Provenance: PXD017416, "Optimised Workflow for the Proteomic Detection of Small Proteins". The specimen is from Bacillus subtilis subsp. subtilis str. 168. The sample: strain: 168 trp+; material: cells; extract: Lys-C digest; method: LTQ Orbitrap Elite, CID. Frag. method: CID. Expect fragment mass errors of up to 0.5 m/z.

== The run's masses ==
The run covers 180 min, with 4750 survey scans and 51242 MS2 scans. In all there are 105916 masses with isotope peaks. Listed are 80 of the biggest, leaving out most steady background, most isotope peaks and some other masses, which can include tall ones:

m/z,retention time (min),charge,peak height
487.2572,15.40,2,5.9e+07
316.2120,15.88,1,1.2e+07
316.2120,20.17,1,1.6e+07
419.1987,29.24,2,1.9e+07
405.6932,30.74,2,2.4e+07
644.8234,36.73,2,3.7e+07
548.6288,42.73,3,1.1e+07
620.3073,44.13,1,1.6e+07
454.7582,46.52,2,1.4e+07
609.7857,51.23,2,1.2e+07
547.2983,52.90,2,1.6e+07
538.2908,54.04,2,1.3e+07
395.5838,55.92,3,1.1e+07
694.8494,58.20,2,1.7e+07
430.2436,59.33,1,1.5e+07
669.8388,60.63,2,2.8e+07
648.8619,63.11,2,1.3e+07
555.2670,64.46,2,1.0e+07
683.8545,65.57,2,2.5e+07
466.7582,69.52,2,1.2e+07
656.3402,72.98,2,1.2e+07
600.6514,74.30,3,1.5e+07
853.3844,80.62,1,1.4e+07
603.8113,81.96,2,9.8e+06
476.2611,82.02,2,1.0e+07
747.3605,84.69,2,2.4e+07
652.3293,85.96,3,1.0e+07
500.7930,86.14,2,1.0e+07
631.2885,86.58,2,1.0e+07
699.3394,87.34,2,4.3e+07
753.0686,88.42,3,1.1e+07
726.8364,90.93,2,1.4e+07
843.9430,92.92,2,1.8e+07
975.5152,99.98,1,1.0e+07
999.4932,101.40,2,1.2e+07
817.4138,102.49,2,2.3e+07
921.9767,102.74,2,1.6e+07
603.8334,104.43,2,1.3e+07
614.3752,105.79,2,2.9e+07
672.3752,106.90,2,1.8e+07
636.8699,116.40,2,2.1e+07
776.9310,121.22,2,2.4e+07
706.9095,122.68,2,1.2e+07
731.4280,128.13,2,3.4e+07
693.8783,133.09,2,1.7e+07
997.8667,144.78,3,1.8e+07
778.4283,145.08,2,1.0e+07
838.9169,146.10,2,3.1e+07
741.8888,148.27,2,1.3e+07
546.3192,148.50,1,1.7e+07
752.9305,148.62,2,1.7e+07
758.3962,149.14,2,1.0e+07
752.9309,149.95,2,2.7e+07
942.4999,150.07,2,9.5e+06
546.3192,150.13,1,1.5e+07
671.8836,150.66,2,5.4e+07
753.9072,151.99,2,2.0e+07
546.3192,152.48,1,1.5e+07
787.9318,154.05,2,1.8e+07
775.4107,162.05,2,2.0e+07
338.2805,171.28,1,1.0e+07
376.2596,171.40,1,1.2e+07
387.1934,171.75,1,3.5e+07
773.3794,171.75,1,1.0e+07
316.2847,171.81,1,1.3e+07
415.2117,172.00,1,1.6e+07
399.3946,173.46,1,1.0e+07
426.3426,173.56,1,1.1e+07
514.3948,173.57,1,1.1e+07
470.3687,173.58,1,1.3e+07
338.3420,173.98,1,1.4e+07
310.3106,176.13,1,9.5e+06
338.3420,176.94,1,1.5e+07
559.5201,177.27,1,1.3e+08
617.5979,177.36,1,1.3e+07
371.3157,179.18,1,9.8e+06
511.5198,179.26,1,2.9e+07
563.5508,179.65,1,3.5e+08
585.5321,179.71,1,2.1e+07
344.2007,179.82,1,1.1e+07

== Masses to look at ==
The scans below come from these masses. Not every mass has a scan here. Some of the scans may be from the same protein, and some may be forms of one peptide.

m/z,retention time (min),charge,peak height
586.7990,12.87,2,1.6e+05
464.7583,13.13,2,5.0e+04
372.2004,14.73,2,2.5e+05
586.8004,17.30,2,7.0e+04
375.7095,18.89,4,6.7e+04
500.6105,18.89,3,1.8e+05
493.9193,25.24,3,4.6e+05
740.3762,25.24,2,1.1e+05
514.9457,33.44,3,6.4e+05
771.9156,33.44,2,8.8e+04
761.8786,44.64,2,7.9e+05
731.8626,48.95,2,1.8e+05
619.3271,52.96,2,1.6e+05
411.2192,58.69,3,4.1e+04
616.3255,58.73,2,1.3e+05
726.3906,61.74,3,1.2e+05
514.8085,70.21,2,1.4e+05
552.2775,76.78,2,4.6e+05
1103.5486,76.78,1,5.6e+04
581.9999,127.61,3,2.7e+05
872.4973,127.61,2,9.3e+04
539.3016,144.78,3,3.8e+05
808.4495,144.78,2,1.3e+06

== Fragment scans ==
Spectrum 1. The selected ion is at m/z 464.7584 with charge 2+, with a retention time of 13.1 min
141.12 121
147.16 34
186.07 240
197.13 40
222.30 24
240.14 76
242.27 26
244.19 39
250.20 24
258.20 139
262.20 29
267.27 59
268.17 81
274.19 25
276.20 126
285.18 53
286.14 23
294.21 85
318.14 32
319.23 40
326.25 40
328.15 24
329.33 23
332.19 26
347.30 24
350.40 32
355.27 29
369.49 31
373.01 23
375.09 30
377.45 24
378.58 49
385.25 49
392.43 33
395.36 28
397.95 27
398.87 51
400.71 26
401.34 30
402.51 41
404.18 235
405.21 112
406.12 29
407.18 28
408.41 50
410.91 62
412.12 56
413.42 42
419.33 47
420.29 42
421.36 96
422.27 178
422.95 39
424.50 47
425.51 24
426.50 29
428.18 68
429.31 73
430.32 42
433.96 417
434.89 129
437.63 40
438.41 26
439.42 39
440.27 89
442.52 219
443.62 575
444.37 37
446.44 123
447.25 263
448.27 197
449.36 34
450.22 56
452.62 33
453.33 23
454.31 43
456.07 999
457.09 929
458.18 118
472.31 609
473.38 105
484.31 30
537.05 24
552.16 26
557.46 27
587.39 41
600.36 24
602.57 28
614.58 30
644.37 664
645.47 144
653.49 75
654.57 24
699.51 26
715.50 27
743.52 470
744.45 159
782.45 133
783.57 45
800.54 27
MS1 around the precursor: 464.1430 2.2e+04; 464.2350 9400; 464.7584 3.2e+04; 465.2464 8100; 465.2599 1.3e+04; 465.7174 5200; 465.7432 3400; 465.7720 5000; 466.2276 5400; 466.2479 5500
Candidates, best first:
1. [Carbamidomethyl]-KVGDPVEK [75%]
Protein: Dihydrolipoyllysine-residue acetyltransferase component of acetoin cleaving system (acoC, O31550), if the peptide is right
What each peak is:
ion	m/z
y1	147.16
b1	186.07
y2-H2O	258.20
b2-H2O	267.27
b2-NH3	268.17
y2	276.20
y5²⁺	294.21
b4-NH3	440.27
y4-H2O	454.31
p-H2O²⁺	456.07
y4	472.31
y4 M+1	473.38
y5	587.39
y6	644.37
y6 M+1	645.47
b6	653.49
b6 M+1	654.57
y7	743.52
y7 M+1	744.45
b7	782.45
b7 M+1	783.57

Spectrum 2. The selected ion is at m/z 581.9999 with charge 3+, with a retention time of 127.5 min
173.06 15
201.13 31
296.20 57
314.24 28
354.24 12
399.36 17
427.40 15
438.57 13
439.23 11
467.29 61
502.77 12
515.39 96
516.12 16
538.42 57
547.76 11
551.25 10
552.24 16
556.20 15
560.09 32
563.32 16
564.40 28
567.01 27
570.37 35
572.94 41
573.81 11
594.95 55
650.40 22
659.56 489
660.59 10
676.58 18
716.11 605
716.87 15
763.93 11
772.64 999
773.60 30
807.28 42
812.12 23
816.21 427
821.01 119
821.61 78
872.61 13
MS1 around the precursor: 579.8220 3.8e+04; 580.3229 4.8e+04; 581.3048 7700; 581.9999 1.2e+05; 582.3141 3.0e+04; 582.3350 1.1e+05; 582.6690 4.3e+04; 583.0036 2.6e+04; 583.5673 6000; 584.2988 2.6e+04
Candidates, best first:
1. LSLIELAQSISENAKK [99%]
Protein: Dihydrolipoyllysine-residue acetyltransferase component of acetoin cleaving system (acoC, O31550)
What each peak is:
ion	m/z
b2	201.13
b3-H2O	296.20
b3	314.24
y14³⁺	515.39
y11²⁺	594.95
y12-H2O²⁺	650.40
y12²⁺	659.56
y13²⁺	716.11
y14²⁺	772.64
y15²⁺	816.21

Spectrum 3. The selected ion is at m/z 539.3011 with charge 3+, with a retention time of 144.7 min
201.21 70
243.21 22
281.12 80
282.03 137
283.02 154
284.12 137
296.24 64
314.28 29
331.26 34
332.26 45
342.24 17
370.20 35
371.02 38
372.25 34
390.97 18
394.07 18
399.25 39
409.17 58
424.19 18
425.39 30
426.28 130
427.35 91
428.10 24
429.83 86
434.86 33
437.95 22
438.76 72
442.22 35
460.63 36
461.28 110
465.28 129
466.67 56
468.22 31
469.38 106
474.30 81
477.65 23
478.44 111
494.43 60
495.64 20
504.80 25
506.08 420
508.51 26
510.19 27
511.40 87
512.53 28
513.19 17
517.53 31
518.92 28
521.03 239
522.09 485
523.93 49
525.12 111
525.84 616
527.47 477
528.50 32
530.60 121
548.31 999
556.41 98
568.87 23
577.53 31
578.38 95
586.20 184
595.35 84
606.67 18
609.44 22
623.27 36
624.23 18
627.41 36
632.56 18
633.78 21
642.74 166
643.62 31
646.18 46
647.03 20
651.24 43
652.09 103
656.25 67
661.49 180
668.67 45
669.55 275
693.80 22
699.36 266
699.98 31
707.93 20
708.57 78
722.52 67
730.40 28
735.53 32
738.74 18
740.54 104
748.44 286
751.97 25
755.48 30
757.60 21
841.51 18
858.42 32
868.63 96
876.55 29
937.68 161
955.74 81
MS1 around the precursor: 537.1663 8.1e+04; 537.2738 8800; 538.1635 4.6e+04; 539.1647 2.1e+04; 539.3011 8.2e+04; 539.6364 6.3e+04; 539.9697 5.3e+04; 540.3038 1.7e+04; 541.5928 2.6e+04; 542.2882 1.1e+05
Against scan 2, the neutral mass is about 128.10 Da lighter. Moved by the same mass, divided by the ion's charge: scan 2's y12²⁺ to 595.35 (y11²⁺ here), y13²⁺ to 652.09 (y12²⁺ here), y14²⁺ to 708.57 (y13²⁺ here), y15²⁺ to 751.97 (y14²⁺ here).
Candidates, best first:
1. LSLIELAQSISENAK [99%]
Protein: Dihydrolipoyllysine-residue acetyltransferase component of acetoin cleaving system (acoC, O31550)
What each peak is:
ion	m/z
b3-H2O	296.24
y3	332.26
y8-H2O²⁺	429.83
y8²⁺	438.76
y4	461.28
y9-H2O²⁺	465.28
b9-H2O²⁺	469.38
y9²⁺	474.30
b9²⁺	478.44
b10-H2O²⁺	525.84
y5	548.31
b5	556.41
b11²⁺	578.38
y11²⁺	595.35
y12²⁺	652.09
y6	661.49
b6	669.55
y13²⁺	708.57
b7-H2O	722.52
b7	740.54
y7	748.44
y14²⁺	751.97
b8	868.63
y8	876.55
b9	955.74

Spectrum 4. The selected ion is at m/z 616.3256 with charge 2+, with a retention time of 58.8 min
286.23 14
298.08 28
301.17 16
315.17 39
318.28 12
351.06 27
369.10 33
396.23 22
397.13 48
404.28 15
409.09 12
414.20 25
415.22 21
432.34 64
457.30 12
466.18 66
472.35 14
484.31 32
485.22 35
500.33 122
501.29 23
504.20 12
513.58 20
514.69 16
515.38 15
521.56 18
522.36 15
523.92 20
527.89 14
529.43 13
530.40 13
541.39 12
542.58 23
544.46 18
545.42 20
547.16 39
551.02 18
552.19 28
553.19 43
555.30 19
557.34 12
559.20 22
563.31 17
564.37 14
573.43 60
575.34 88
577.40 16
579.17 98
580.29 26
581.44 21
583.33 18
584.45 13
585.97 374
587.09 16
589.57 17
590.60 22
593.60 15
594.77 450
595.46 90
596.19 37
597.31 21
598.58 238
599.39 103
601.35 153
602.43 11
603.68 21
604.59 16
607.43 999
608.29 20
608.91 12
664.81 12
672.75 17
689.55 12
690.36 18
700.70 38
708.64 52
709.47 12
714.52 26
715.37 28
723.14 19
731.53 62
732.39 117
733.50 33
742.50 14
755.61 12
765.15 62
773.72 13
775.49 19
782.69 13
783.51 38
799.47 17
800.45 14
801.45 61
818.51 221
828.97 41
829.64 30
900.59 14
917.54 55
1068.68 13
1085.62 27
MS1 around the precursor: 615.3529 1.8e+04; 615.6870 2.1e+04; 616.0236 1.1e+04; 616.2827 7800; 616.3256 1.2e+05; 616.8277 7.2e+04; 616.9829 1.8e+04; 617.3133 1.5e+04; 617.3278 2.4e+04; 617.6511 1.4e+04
Candidates, best first:
1. QGEVSIWNK[Carbamyl]K [85%]
Protein: Dihydrolipoyllysine-residue acetyltransferase component of acetoin cleaving system (acoC, O31550)
What each peak is:
ion	m/z
b3-NH3	298.08
b3	315.17
b4-H2O	396.23
b4-NH3	397.13
b4	414.20
y3	432.34
b5-NH3	484.31
b5	501.29
y4-NH3	601.35
y4-NH3 M+1	602.43
p-H2O²⁺	607.43
y5-NH3	714.52
y5	731.53
b7-NH3	783.51
y6-NH3	801.45
y6	818.51
y7	917.54

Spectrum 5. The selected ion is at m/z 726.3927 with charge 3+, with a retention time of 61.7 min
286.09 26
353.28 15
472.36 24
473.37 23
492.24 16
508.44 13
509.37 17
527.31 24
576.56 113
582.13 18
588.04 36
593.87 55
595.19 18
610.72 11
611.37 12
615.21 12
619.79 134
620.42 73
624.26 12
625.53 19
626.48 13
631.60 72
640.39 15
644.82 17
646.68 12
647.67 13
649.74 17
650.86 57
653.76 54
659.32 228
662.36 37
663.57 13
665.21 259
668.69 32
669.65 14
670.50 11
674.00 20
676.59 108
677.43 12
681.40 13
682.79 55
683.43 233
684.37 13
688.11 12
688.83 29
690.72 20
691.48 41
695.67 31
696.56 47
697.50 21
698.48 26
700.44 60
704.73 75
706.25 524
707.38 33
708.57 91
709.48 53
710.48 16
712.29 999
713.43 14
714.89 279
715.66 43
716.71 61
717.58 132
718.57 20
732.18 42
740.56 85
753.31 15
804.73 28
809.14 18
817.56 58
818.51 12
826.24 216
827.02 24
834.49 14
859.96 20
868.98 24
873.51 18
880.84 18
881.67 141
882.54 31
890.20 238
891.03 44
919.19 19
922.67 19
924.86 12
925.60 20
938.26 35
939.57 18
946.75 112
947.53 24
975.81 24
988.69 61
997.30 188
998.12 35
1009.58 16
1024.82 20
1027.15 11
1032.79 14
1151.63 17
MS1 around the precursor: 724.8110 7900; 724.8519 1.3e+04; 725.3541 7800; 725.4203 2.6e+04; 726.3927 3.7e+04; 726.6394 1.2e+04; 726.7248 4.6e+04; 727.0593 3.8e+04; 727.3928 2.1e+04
Candidates, best first:
1. LATLQK[Carbamyl]QLSPTAEERYGTK [90%]
Protein: Dihydrolipoyllysine-residue acetyltransferase component of acetoin cleaving system (acoC, O31550)
What each peak is:
ion	m/z
b3	286.09
b5	527.31
y10²⁺	576.56
y11²⁺	619.79
y17³⁺	665.21
y12²⁺	676.59
b6	698.48
y13²⁺	740.56
y14²⁺ or b7	826.24
y15²⁺	890.20
y16²⁺	946.75
y17²⁺	997.30

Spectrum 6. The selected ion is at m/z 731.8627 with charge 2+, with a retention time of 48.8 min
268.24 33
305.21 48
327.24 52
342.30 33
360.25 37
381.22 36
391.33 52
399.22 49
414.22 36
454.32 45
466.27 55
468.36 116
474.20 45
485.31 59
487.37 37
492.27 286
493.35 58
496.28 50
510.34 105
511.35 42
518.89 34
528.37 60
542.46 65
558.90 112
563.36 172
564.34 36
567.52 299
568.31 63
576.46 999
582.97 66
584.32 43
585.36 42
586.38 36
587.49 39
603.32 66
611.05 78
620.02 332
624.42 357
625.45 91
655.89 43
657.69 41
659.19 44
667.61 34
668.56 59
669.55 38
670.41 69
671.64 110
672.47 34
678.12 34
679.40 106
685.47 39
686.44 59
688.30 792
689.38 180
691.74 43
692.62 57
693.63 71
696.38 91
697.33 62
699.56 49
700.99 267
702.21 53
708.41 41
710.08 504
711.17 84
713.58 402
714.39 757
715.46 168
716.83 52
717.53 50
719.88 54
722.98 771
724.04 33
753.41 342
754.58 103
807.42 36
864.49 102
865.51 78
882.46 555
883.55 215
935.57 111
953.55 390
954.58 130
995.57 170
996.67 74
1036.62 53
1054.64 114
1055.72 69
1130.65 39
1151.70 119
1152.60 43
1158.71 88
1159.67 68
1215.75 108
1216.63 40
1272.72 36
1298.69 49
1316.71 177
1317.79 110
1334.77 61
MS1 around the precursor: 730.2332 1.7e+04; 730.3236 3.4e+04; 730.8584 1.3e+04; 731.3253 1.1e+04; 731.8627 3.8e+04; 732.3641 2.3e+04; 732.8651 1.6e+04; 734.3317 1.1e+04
Candidates, best first:
1. [Gln->pyro-Glu]-QLSPTAEERYGTK [99%]
Protein: Dihydrolipoyllysine-residue acetyltransferase component of acetoin cleaving system (acoC, O31550)
What each peak is:
ion	m/z
y3	305.21
a4	381.22
b4-H2O	391.33
y4	468.36
b5-H2O	492.27
b5	510.34
b5 M+1	511.35
b6-H2O	563.36
y10-H2O²⁺	567.52
y10²⁺	576.46
y11²⁺	620.02
y5	624.42
y5 M+1	625.45
p-H2O²⁺	722.98
y6	753.41
y6 M+1	754.58
y7-H2O	864.49
y7	882.46
y7 M+1	883.55
y8-H2O	935.57
y8	953.55
y8 M+1	954.58
b9	995.57
b9 M+1	996.67
y9-H2O	1036.62
y9	1054.64
y9 M+1	1055.72
a10	1130.65
y10	1151.70
y10 M+1	1152.60
b10	1158.71
b10 M+1	1159.67
b11	1215.75
b11 M+1	1216.63
b12-H2O	1298.69
b12	1316.71
b12 M+1	1317.79
y12-NH3	1334.77

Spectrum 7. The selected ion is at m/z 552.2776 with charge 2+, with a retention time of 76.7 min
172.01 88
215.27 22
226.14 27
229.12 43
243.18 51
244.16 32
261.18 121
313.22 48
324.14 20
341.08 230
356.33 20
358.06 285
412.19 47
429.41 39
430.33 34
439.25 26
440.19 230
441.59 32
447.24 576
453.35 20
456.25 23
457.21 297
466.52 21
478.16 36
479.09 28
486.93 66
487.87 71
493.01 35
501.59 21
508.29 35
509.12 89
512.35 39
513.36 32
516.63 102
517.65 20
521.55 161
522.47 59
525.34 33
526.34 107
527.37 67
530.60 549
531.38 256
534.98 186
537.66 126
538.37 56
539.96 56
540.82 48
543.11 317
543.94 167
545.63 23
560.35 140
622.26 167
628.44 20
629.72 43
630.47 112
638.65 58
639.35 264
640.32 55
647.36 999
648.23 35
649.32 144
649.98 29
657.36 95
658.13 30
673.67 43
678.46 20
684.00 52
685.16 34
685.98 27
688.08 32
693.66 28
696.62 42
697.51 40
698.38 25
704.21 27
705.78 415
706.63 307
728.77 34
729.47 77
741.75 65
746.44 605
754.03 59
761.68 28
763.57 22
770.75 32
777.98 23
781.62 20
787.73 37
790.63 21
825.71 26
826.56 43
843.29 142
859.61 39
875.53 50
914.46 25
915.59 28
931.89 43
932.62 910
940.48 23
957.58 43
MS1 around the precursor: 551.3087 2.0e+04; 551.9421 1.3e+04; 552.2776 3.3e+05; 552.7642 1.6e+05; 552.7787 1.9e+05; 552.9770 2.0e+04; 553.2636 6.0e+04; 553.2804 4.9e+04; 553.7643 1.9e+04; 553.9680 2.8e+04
Candidates, best first:
1. [Carbamyl]-QGEVSIWNK [90%]
Protein: Dihydrolipoyllysine-residue acetyltransferase component of acetoin cleaving system (acoC, O31550)
What each peak is:
ion	m/z
b1	172.01
b2	229.12
y2-H2O	243.18
y2	261.18
b3-NH3	341.08
b3	358.06
b4-H2O	439.25
b4-NH3	440.19
y3	447.24
b4	457.21
p-H2O²⁺	543.11
y4	560.35
b6-H2O	639.35
y5	647.36
y5 M+1	648.23
b6	657.36
y6	746.44
b7	843.29
y7	875.53
y8-H2O	914.46
y8	932.62
b8-NH3	940.48

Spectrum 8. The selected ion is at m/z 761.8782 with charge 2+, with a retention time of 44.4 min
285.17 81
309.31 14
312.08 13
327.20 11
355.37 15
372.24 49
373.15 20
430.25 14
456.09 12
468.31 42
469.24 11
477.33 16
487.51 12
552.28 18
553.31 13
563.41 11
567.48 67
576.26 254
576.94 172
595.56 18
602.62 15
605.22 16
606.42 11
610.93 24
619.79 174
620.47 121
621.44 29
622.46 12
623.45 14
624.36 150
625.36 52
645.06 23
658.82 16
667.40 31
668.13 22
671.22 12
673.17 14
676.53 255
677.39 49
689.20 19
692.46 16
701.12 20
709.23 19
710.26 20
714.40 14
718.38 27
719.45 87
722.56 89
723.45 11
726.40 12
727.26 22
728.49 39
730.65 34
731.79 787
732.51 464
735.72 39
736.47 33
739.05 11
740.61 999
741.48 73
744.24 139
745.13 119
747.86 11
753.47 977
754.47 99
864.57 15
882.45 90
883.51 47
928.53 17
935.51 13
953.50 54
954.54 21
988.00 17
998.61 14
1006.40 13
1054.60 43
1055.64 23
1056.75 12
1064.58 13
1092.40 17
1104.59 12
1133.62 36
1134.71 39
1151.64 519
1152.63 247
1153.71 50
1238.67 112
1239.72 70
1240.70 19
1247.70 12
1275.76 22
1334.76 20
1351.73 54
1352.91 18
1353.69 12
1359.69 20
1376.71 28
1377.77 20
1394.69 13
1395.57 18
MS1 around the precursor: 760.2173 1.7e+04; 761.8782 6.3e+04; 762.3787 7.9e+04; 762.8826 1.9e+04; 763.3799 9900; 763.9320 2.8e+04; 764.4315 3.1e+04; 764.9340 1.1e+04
Against scan 5, the neutral mass is about 654.41 Da lighter. Recurring here: that scan's y10²⁺, y11²⁺ and y12²⁺.
Candidates, best first:
1. [Carbamyl]-QLSPTAEERYGTK [90%]
Protein: Dihydrolipoyllysine-residue acetyltransferase component of acetoin cleaving system (acoC, O31550)
What each peak is:
ion	m/z
b2	285.17
b3	372.24
y4	468.31
y10²⁺	576.26
y11-H2O²⁺	610.93
y11²⁺	619.79
y5	624.36
y5 M+1	625.36
y12-H2O²⁺	667.40
y12²⁺	676.53
y7	882.45
y7 M+1	883.51
y8	953.50
y8 M+1	954.54
y9	1054.60
y10-H2O	1133.62
y10-NH3	1134.71
y10	1151.64
y10 M+1	1152.63
y11	1238.67
y11 M+1	1239.72
b11	1275.76
y12	1351.73
y12 M+1	1352.91
b12-NH3	1359.69
b12	1376.71
b12 M+1	1377.77

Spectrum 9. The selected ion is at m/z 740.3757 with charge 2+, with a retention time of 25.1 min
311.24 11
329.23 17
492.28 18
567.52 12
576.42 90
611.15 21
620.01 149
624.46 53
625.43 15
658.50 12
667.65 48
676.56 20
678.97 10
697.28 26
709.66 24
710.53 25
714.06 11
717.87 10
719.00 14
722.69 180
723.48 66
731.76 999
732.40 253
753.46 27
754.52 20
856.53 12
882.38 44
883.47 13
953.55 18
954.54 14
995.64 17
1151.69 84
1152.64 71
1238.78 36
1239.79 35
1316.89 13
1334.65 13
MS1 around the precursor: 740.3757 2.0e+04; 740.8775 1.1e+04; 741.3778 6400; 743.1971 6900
Against scan 6, this peptide measures about 17.03 Da heavier. Shared peaks include that scan's y5, y6, y7, y10, y10²⁺ and y11²⁺.
Candidates, best first:
1. QLSPTAEERYGTK [99%]
Protein: Dihydrolipoyllysine-residue acetyltransferase component of acetoin cleaving system (acoC, O31550)
What each peak is:
ion	m/z
b3-H2O	311.24
b3	329.23
y10²⁺	576.42
y11²⁺	620.01
y5	624.46
y5 M+1	625.43
b7-NH3	710.53
p-H2O²⁺	731.76
y6	753.46
y7	882.38
y7 M+1	883.47
y10	1151.69
y10 M+1	1152.64
y11	1238.78
y11 M+1	1239.79

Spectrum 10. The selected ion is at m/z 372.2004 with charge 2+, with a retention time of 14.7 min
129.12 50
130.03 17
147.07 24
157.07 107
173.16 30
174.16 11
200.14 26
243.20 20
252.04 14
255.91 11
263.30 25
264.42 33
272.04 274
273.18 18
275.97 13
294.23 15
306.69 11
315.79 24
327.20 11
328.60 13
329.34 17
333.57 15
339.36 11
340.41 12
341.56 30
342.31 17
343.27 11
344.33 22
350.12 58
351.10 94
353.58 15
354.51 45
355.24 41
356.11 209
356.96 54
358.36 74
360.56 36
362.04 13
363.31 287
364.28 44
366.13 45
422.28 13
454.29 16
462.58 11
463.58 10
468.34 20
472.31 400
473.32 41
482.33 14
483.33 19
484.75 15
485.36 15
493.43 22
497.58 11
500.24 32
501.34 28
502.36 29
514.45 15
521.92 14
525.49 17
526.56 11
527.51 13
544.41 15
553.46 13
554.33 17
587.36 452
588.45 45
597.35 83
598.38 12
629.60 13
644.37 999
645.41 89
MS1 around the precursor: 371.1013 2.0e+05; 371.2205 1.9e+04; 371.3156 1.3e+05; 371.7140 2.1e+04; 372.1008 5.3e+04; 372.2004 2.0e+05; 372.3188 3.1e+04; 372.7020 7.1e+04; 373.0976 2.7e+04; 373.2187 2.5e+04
Candidates, best first:
1. VGDPVEK [99%]
Protein: Dihydrolipoyllysine-residue acetyltransferase component of acetoin cleaving system (acoC, O31550)
What each peak is:
ion	m/z
y1	147.07
b2	157.07
b3	272.04
b4-H2O	351.10
p-H2O²⁺	363.31
y4	472.31
y4 M+1	473.32
y5	587.36
y5 M+1	588.45
b6	597.35
b6 M+1	598.38
y6	644.37
y6 M+1	645.41

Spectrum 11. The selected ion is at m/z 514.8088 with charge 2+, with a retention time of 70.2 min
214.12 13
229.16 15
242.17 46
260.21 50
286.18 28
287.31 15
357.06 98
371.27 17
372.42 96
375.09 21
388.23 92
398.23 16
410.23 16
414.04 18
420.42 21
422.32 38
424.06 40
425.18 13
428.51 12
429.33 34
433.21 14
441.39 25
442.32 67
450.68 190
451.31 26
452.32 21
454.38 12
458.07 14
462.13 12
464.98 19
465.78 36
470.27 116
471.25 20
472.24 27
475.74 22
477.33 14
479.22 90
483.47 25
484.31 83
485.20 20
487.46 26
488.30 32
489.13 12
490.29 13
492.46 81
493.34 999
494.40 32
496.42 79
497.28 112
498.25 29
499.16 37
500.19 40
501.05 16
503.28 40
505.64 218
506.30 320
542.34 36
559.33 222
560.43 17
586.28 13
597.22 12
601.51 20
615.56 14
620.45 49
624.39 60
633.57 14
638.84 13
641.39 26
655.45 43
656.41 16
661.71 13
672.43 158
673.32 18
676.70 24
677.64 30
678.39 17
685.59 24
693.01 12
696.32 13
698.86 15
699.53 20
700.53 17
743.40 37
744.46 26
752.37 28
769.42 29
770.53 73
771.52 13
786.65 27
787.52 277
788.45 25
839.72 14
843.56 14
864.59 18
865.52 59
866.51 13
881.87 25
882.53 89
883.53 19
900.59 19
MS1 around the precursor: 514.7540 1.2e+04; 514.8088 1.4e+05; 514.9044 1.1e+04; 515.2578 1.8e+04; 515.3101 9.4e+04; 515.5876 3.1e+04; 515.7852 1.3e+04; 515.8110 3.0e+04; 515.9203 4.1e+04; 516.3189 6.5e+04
Candidates, best first:
1. AGLDLK[Carbamyl]QLK [90%]
Protein: Dihydrolipoyllysine-residue acetyltransferase component of acetoin cleaving system (acoC, O31550)
What each peak is:
ion	m/z
y2	260.21
b4	357.06
y3	388.23
y7²⁺	450.68
b5	470.27
b5 M+1	471.25
y8²⁺	479.22
p-H2O²⁺	506.30
y4-NH3	542.34
y4	559.33
y4 M+1	560.43
b6-NH3	624.39
b6	641.39
y5-NH3	655.45
y5-NH3 M+1	656.41
y5	672.43
y5 M+1	673.32
b7-NH3	752.37
y6-NH3	770.53
y6-NH3 M+1	771.52
y6	787.52
y6 M+1	788.45
b8-NH3	865.52
b8-NH3 M+1	866.51
b8	882.53

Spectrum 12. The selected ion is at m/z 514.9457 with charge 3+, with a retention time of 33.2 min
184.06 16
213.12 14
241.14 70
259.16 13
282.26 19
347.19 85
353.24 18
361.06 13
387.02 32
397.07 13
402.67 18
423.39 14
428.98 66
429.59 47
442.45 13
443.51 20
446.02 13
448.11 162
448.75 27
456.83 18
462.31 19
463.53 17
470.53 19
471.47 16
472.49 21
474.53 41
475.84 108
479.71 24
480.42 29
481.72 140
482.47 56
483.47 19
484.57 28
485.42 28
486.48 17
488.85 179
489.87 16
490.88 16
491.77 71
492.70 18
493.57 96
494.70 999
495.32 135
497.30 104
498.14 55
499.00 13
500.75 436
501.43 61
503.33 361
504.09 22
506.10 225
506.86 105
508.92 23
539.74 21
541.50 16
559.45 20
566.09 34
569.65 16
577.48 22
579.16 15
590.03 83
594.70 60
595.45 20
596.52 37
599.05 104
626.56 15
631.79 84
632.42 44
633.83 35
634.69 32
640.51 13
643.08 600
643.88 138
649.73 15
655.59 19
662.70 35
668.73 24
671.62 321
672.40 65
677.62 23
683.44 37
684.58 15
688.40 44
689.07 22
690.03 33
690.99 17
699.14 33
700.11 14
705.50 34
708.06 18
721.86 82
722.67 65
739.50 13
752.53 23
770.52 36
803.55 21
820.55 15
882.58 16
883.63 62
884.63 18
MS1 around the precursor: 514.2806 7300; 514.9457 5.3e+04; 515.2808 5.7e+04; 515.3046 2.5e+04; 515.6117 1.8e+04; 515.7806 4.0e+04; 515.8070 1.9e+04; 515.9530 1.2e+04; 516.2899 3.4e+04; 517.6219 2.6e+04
Candidates, best first:
1. [Carbamyl]-GTGPGGRIVKDDVTK [85%]
Protein: Dihydrolipoyllysine-residue acetyltransferase component of acetoin cleaving system (acoC, O31550)
What each peak is:
ion	m/z
b3-H2O	241.14
y3	347.19
y13³⁺	448.11
y14³⁺	481.72
b12-H2O²⁺	590.03
b12²⁺	599.05
y12²⁺	643.08
y13²⁺	671.62
y6-NH3	688.40
y6	705.50
y14²⁺	721.86

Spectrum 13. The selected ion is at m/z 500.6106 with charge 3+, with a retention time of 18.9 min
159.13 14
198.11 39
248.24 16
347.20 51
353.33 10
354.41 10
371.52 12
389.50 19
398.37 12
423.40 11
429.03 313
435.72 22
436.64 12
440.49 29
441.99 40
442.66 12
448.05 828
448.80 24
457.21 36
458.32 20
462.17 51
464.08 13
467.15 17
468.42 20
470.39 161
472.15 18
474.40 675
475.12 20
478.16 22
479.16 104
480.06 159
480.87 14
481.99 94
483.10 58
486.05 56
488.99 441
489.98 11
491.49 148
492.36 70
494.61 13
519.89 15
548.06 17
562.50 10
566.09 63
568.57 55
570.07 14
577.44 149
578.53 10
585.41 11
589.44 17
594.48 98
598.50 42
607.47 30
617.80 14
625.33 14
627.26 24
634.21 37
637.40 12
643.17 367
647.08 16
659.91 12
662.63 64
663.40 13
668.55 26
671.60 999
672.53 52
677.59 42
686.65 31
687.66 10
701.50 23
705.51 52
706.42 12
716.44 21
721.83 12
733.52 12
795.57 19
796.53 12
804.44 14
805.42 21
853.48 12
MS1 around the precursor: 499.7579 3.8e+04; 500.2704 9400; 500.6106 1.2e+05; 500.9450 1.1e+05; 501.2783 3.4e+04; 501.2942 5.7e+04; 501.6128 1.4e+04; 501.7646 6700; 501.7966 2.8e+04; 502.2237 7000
Relative to scan 12, the neutral mass is about 43.01 Da lighter. Recurring here: scan 12's y3, y6, y12²⁺, y13²⁺, y13³⁺ and y14³⁺.
Candidates, best first:
1. GTGPGGRIVKDDVTK [99%]
Protein: Dihydrolipoyllysine-residue acetyltransferase component of acetoin cleaving system (acoC, O31550)
What each peak is:
ion	m/z
b3-H2O	198.11
y3	347.20
y12³⁺	429.03
y13³⁺	448.05
y14³⁺	481.99
y10²⁺	566.09
y5 or b12²⁺	577.44
y11²⁺	594.48
y12²⁺	643.17
y13²⁺	671.60
b14²⁺	677.59
y6	705.51
y6 M+1	706.42

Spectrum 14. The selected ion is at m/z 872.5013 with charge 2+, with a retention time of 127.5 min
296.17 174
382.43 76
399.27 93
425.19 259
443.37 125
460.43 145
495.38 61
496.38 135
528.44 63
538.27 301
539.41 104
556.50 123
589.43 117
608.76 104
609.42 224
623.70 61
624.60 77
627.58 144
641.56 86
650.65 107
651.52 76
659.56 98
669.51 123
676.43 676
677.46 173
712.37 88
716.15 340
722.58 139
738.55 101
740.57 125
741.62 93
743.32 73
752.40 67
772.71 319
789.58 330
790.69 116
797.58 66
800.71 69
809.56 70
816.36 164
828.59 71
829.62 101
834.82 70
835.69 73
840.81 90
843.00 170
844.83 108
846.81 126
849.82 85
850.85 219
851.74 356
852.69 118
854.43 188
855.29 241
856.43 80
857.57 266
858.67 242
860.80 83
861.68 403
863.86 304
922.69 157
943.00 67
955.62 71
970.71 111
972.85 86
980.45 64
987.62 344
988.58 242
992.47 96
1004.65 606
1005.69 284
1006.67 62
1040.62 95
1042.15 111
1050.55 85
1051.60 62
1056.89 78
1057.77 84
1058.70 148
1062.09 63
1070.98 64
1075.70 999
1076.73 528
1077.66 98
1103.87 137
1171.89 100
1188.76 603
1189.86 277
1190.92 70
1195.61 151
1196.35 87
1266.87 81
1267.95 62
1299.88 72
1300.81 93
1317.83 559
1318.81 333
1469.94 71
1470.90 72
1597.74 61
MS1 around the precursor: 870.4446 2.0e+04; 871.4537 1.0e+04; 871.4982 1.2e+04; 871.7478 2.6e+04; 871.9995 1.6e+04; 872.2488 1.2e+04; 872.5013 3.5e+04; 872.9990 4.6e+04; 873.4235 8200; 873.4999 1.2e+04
The same neutral mass as scan 2, in a different charge state and at about the same time. Shared peaks include scan 2's y12²⁺, y13²⁺ and y14²⁺.
Candidates, best first:
1. LSLIELAQSISENAKK [90%]
Protein: Dihydrolipoyllysine-residue acetyltransferase component of acetoin cleaving system (acoC, O31550)
What each peak is:
ion	m/z
y4-NH3	443.37
y4	460.43
a5	528.44
y10²⁺	538.27
b5	556.50
y5	589.43
a6	641.56
y12²⁺	659.56
b6	669.51
y6	676.43
y6 M+1	677.46
y13²⁺	716.15
b7-H2O	722.58
b7	740.57
y14²⁺	772.71
y7	789.58
y7 M+1	790.69
p-H2O²⁺	863.86
b9	955.62
y9-NH3	987.62
y9-NH3 M+1	988.58
y9	1004.65
y9 M+1	1005.69
y10-NH3	1058.70
y10	1075.70
y10 M+1	1076.73
y11	1188.76
y11 M+1	1189.86
b12-H2O	1266.87
b12-H2O M+1	1267.95
y12-H2O	1299.88
y12-NH3	1300.81
y12	1317.83
y12 M+1	1318.81
b14	1469.94
b14 M+1	1470.90

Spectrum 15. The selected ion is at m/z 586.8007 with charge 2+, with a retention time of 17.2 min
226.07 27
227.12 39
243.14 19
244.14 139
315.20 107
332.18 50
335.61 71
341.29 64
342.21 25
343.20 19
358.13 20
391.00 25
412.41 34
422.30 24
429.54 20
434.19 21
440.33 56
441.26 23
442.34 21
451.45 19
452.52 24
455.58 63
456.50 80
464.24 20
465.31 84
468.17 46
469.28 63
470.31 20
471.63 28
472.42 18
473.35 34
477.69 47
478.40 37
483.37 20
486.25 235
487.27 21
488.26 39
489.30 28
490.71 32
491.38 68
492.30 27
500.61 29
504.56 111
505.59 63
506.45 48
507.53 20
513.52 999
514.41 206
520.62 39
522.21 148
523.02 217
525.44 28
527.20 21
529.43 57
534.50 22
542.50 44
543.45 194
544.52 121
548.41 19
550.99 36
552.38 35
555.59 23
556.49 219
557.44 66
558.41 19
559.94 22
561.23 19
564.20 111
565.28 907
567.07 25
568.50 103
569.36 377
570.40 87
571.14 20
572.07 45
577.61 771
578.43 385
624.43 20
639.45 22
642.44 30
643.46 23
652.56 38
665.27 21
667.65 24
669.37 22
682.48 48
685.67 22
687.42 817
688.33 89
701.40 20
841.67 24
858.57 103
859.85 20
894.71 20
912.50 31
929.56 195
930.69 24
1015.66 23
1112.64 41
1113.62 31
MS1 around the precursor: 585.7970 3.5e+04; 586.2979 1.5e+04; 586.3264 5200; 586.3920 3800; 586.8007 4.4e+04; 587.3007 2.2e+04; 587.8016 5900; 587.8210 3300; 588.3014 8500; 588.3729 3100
Candidates, best first:
1. DQAK[Carbamyl]PVSEQK [90%]
Protein: Dihydrolipoyllysine-residue acetyltransferase component of acetoin cleaving system (acoC, O31550)
What each peak is:
ion	m/z
b2-H2O	226.07
b2-NH3	227.12
b2	244.14
b3	315.20
y8²⁺	465.31
b4-H2O	468.17
b4-NH3	469.28
b4-NH3 M+1	470.31
y4-H2O	473.35
b4	486.25
b4 M+1	487.27
y4	491.38
y4 M+1	492.30
b5-H2O	565.28
p-H2O²⁺	577.61
b6-NH3	665.27
y6-H2O	669.37
b6	682.48
y6	687.42
y6 M+1	688.33
y7	858.57
y8-NH3	912.50
y8	929.56
y8 M+1	930.69

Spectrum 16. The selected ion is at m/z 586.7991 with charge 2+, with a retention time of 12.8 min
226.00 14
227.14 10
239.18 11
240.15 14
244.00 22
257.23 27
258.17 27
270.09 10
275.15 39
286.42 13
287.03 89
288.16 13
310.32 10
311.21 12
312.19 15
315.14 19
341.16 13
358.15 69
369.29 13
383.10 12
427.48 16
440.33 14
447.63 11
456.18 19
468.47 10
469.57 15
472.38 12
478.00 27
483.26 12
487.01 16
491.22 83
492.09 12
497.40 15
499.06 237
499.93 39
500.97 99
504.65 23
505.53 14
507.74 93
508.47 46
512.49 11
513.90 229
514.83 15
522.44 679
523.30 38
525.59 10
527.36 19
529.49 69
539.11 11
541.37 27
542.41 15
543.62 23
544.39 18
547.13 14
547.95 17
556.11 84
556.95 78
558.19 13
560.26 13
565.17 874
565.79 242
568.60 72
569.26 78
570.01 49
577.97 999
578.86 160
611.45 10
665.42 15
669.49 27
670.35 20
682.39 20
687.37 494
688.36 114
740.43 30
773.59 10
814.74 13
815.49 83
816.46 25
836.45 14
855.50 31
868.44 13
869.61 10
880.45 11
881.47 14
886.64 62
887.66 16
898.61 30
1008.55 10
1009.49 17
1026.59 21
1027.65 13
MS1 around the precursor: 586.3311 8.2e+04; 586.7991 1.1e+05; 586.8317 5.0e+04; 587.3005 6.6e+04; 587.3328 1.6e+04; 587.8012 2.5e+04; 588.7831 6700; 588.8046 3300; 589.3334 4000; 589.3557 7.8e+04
Candidates, best first:
1. [Carbamyl]-DQAKPVSEQK [85%]
Protein: Dihydrolipoyllysine-residue acetyltransferase component of acetoin cleaving system (acoC, O31550)
What each peak is:
ion	m/z
y2-H2O	257.23
y2-NH3	258.17
y2	275.15
b2	287.03
b3	358.15
y4	491.22
y4 M+1	492.09
y9-H2O²⁺	499.06
y9²⁺	507.74
b9²⁺	513.90
p-H2O²⁺	577.97
y6-H2O	669.49
y6	687.37
y6 M+1	688.36
y7	815.49
y7 M+1	816.46
y8	886.64
y8 M+1	887.66
b9	1026.59
b9 M+1	1027.65

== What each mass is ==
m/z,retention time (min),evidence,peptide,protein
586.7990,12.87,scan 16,[Carbamyl]-DQAKPVSEQK,acoC
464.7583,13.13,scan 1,[Carbamidomethyl]-KVGDPVEK (uncertain),"acoC, if the peptide is right"
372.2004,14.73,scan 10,VGDPVEK,acoC
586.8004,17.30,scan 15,DQAK[Carbamyl]PVSEQK,acoC
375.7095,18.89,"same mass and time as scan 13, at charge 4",GTGPGGRIVKDDVTK,acoC
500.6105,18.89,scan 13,GTGPGGRIVKDDVTK,acoC
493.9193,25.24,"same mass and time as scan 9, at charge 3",QLSPTAEERYGTK,acoC
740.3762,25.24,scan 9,QLSPTAEERYGTK,acoC
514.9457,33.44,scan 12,[Carbamyl]-GTGPGGRIVKDDVTK,acoC
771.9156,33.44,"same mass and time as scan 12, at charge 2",[Carbamyl]-GTGPGGRIVKDDVTK,acoC
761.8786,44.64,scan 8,[Carbamyl]-QLSPTAEERYGTK,acoC
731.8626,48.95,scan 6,[Gln->pyro-Glu]-QLSPTAEERYGTK,acoC
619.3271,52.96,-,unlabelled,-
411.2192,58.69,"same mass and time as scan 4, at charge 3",QGEVSIWNK[Carbamyl]K,acoC
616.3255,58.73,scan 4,QGEVSIWNK[Carbamyl]K,acoC
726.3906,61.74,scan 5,LATLQK[Carbamyl]QLSPTAEERYGTK,acoC
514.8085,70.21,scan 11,AGLDLK[Carbamyl]QLK,acoC
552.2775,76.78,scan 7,[Carbamyl]-QGEVSIWNK,acoC
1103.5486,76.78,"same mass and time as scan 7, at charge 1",[Carbamyl]-QGEVSIWNK,acoC
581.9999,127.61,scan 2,LSLIELAQSISENAKK,acoC
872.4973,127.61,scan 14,LSLIELAQSISENAKK,acoC
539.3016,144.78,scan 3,LSLIELAQSISENAK,acoC
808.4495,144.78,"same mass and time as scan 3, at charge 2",LSLIELAQSISENAK,acoC

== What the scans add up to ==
- Scans 2, 3, 4, 5, 6, 7, 8, 9, 10, 11, 12, 13, 14, 15 and 16: 10 peptides of Dihydrolipoyllysine-residue acetyltransferase component of acetoin cleaving system (acoC, O31550). These scans cover residues 16-32, 130-153, 161-170, 208-226 and 285-300 of its 398 residues. Scan 1 may belong here too.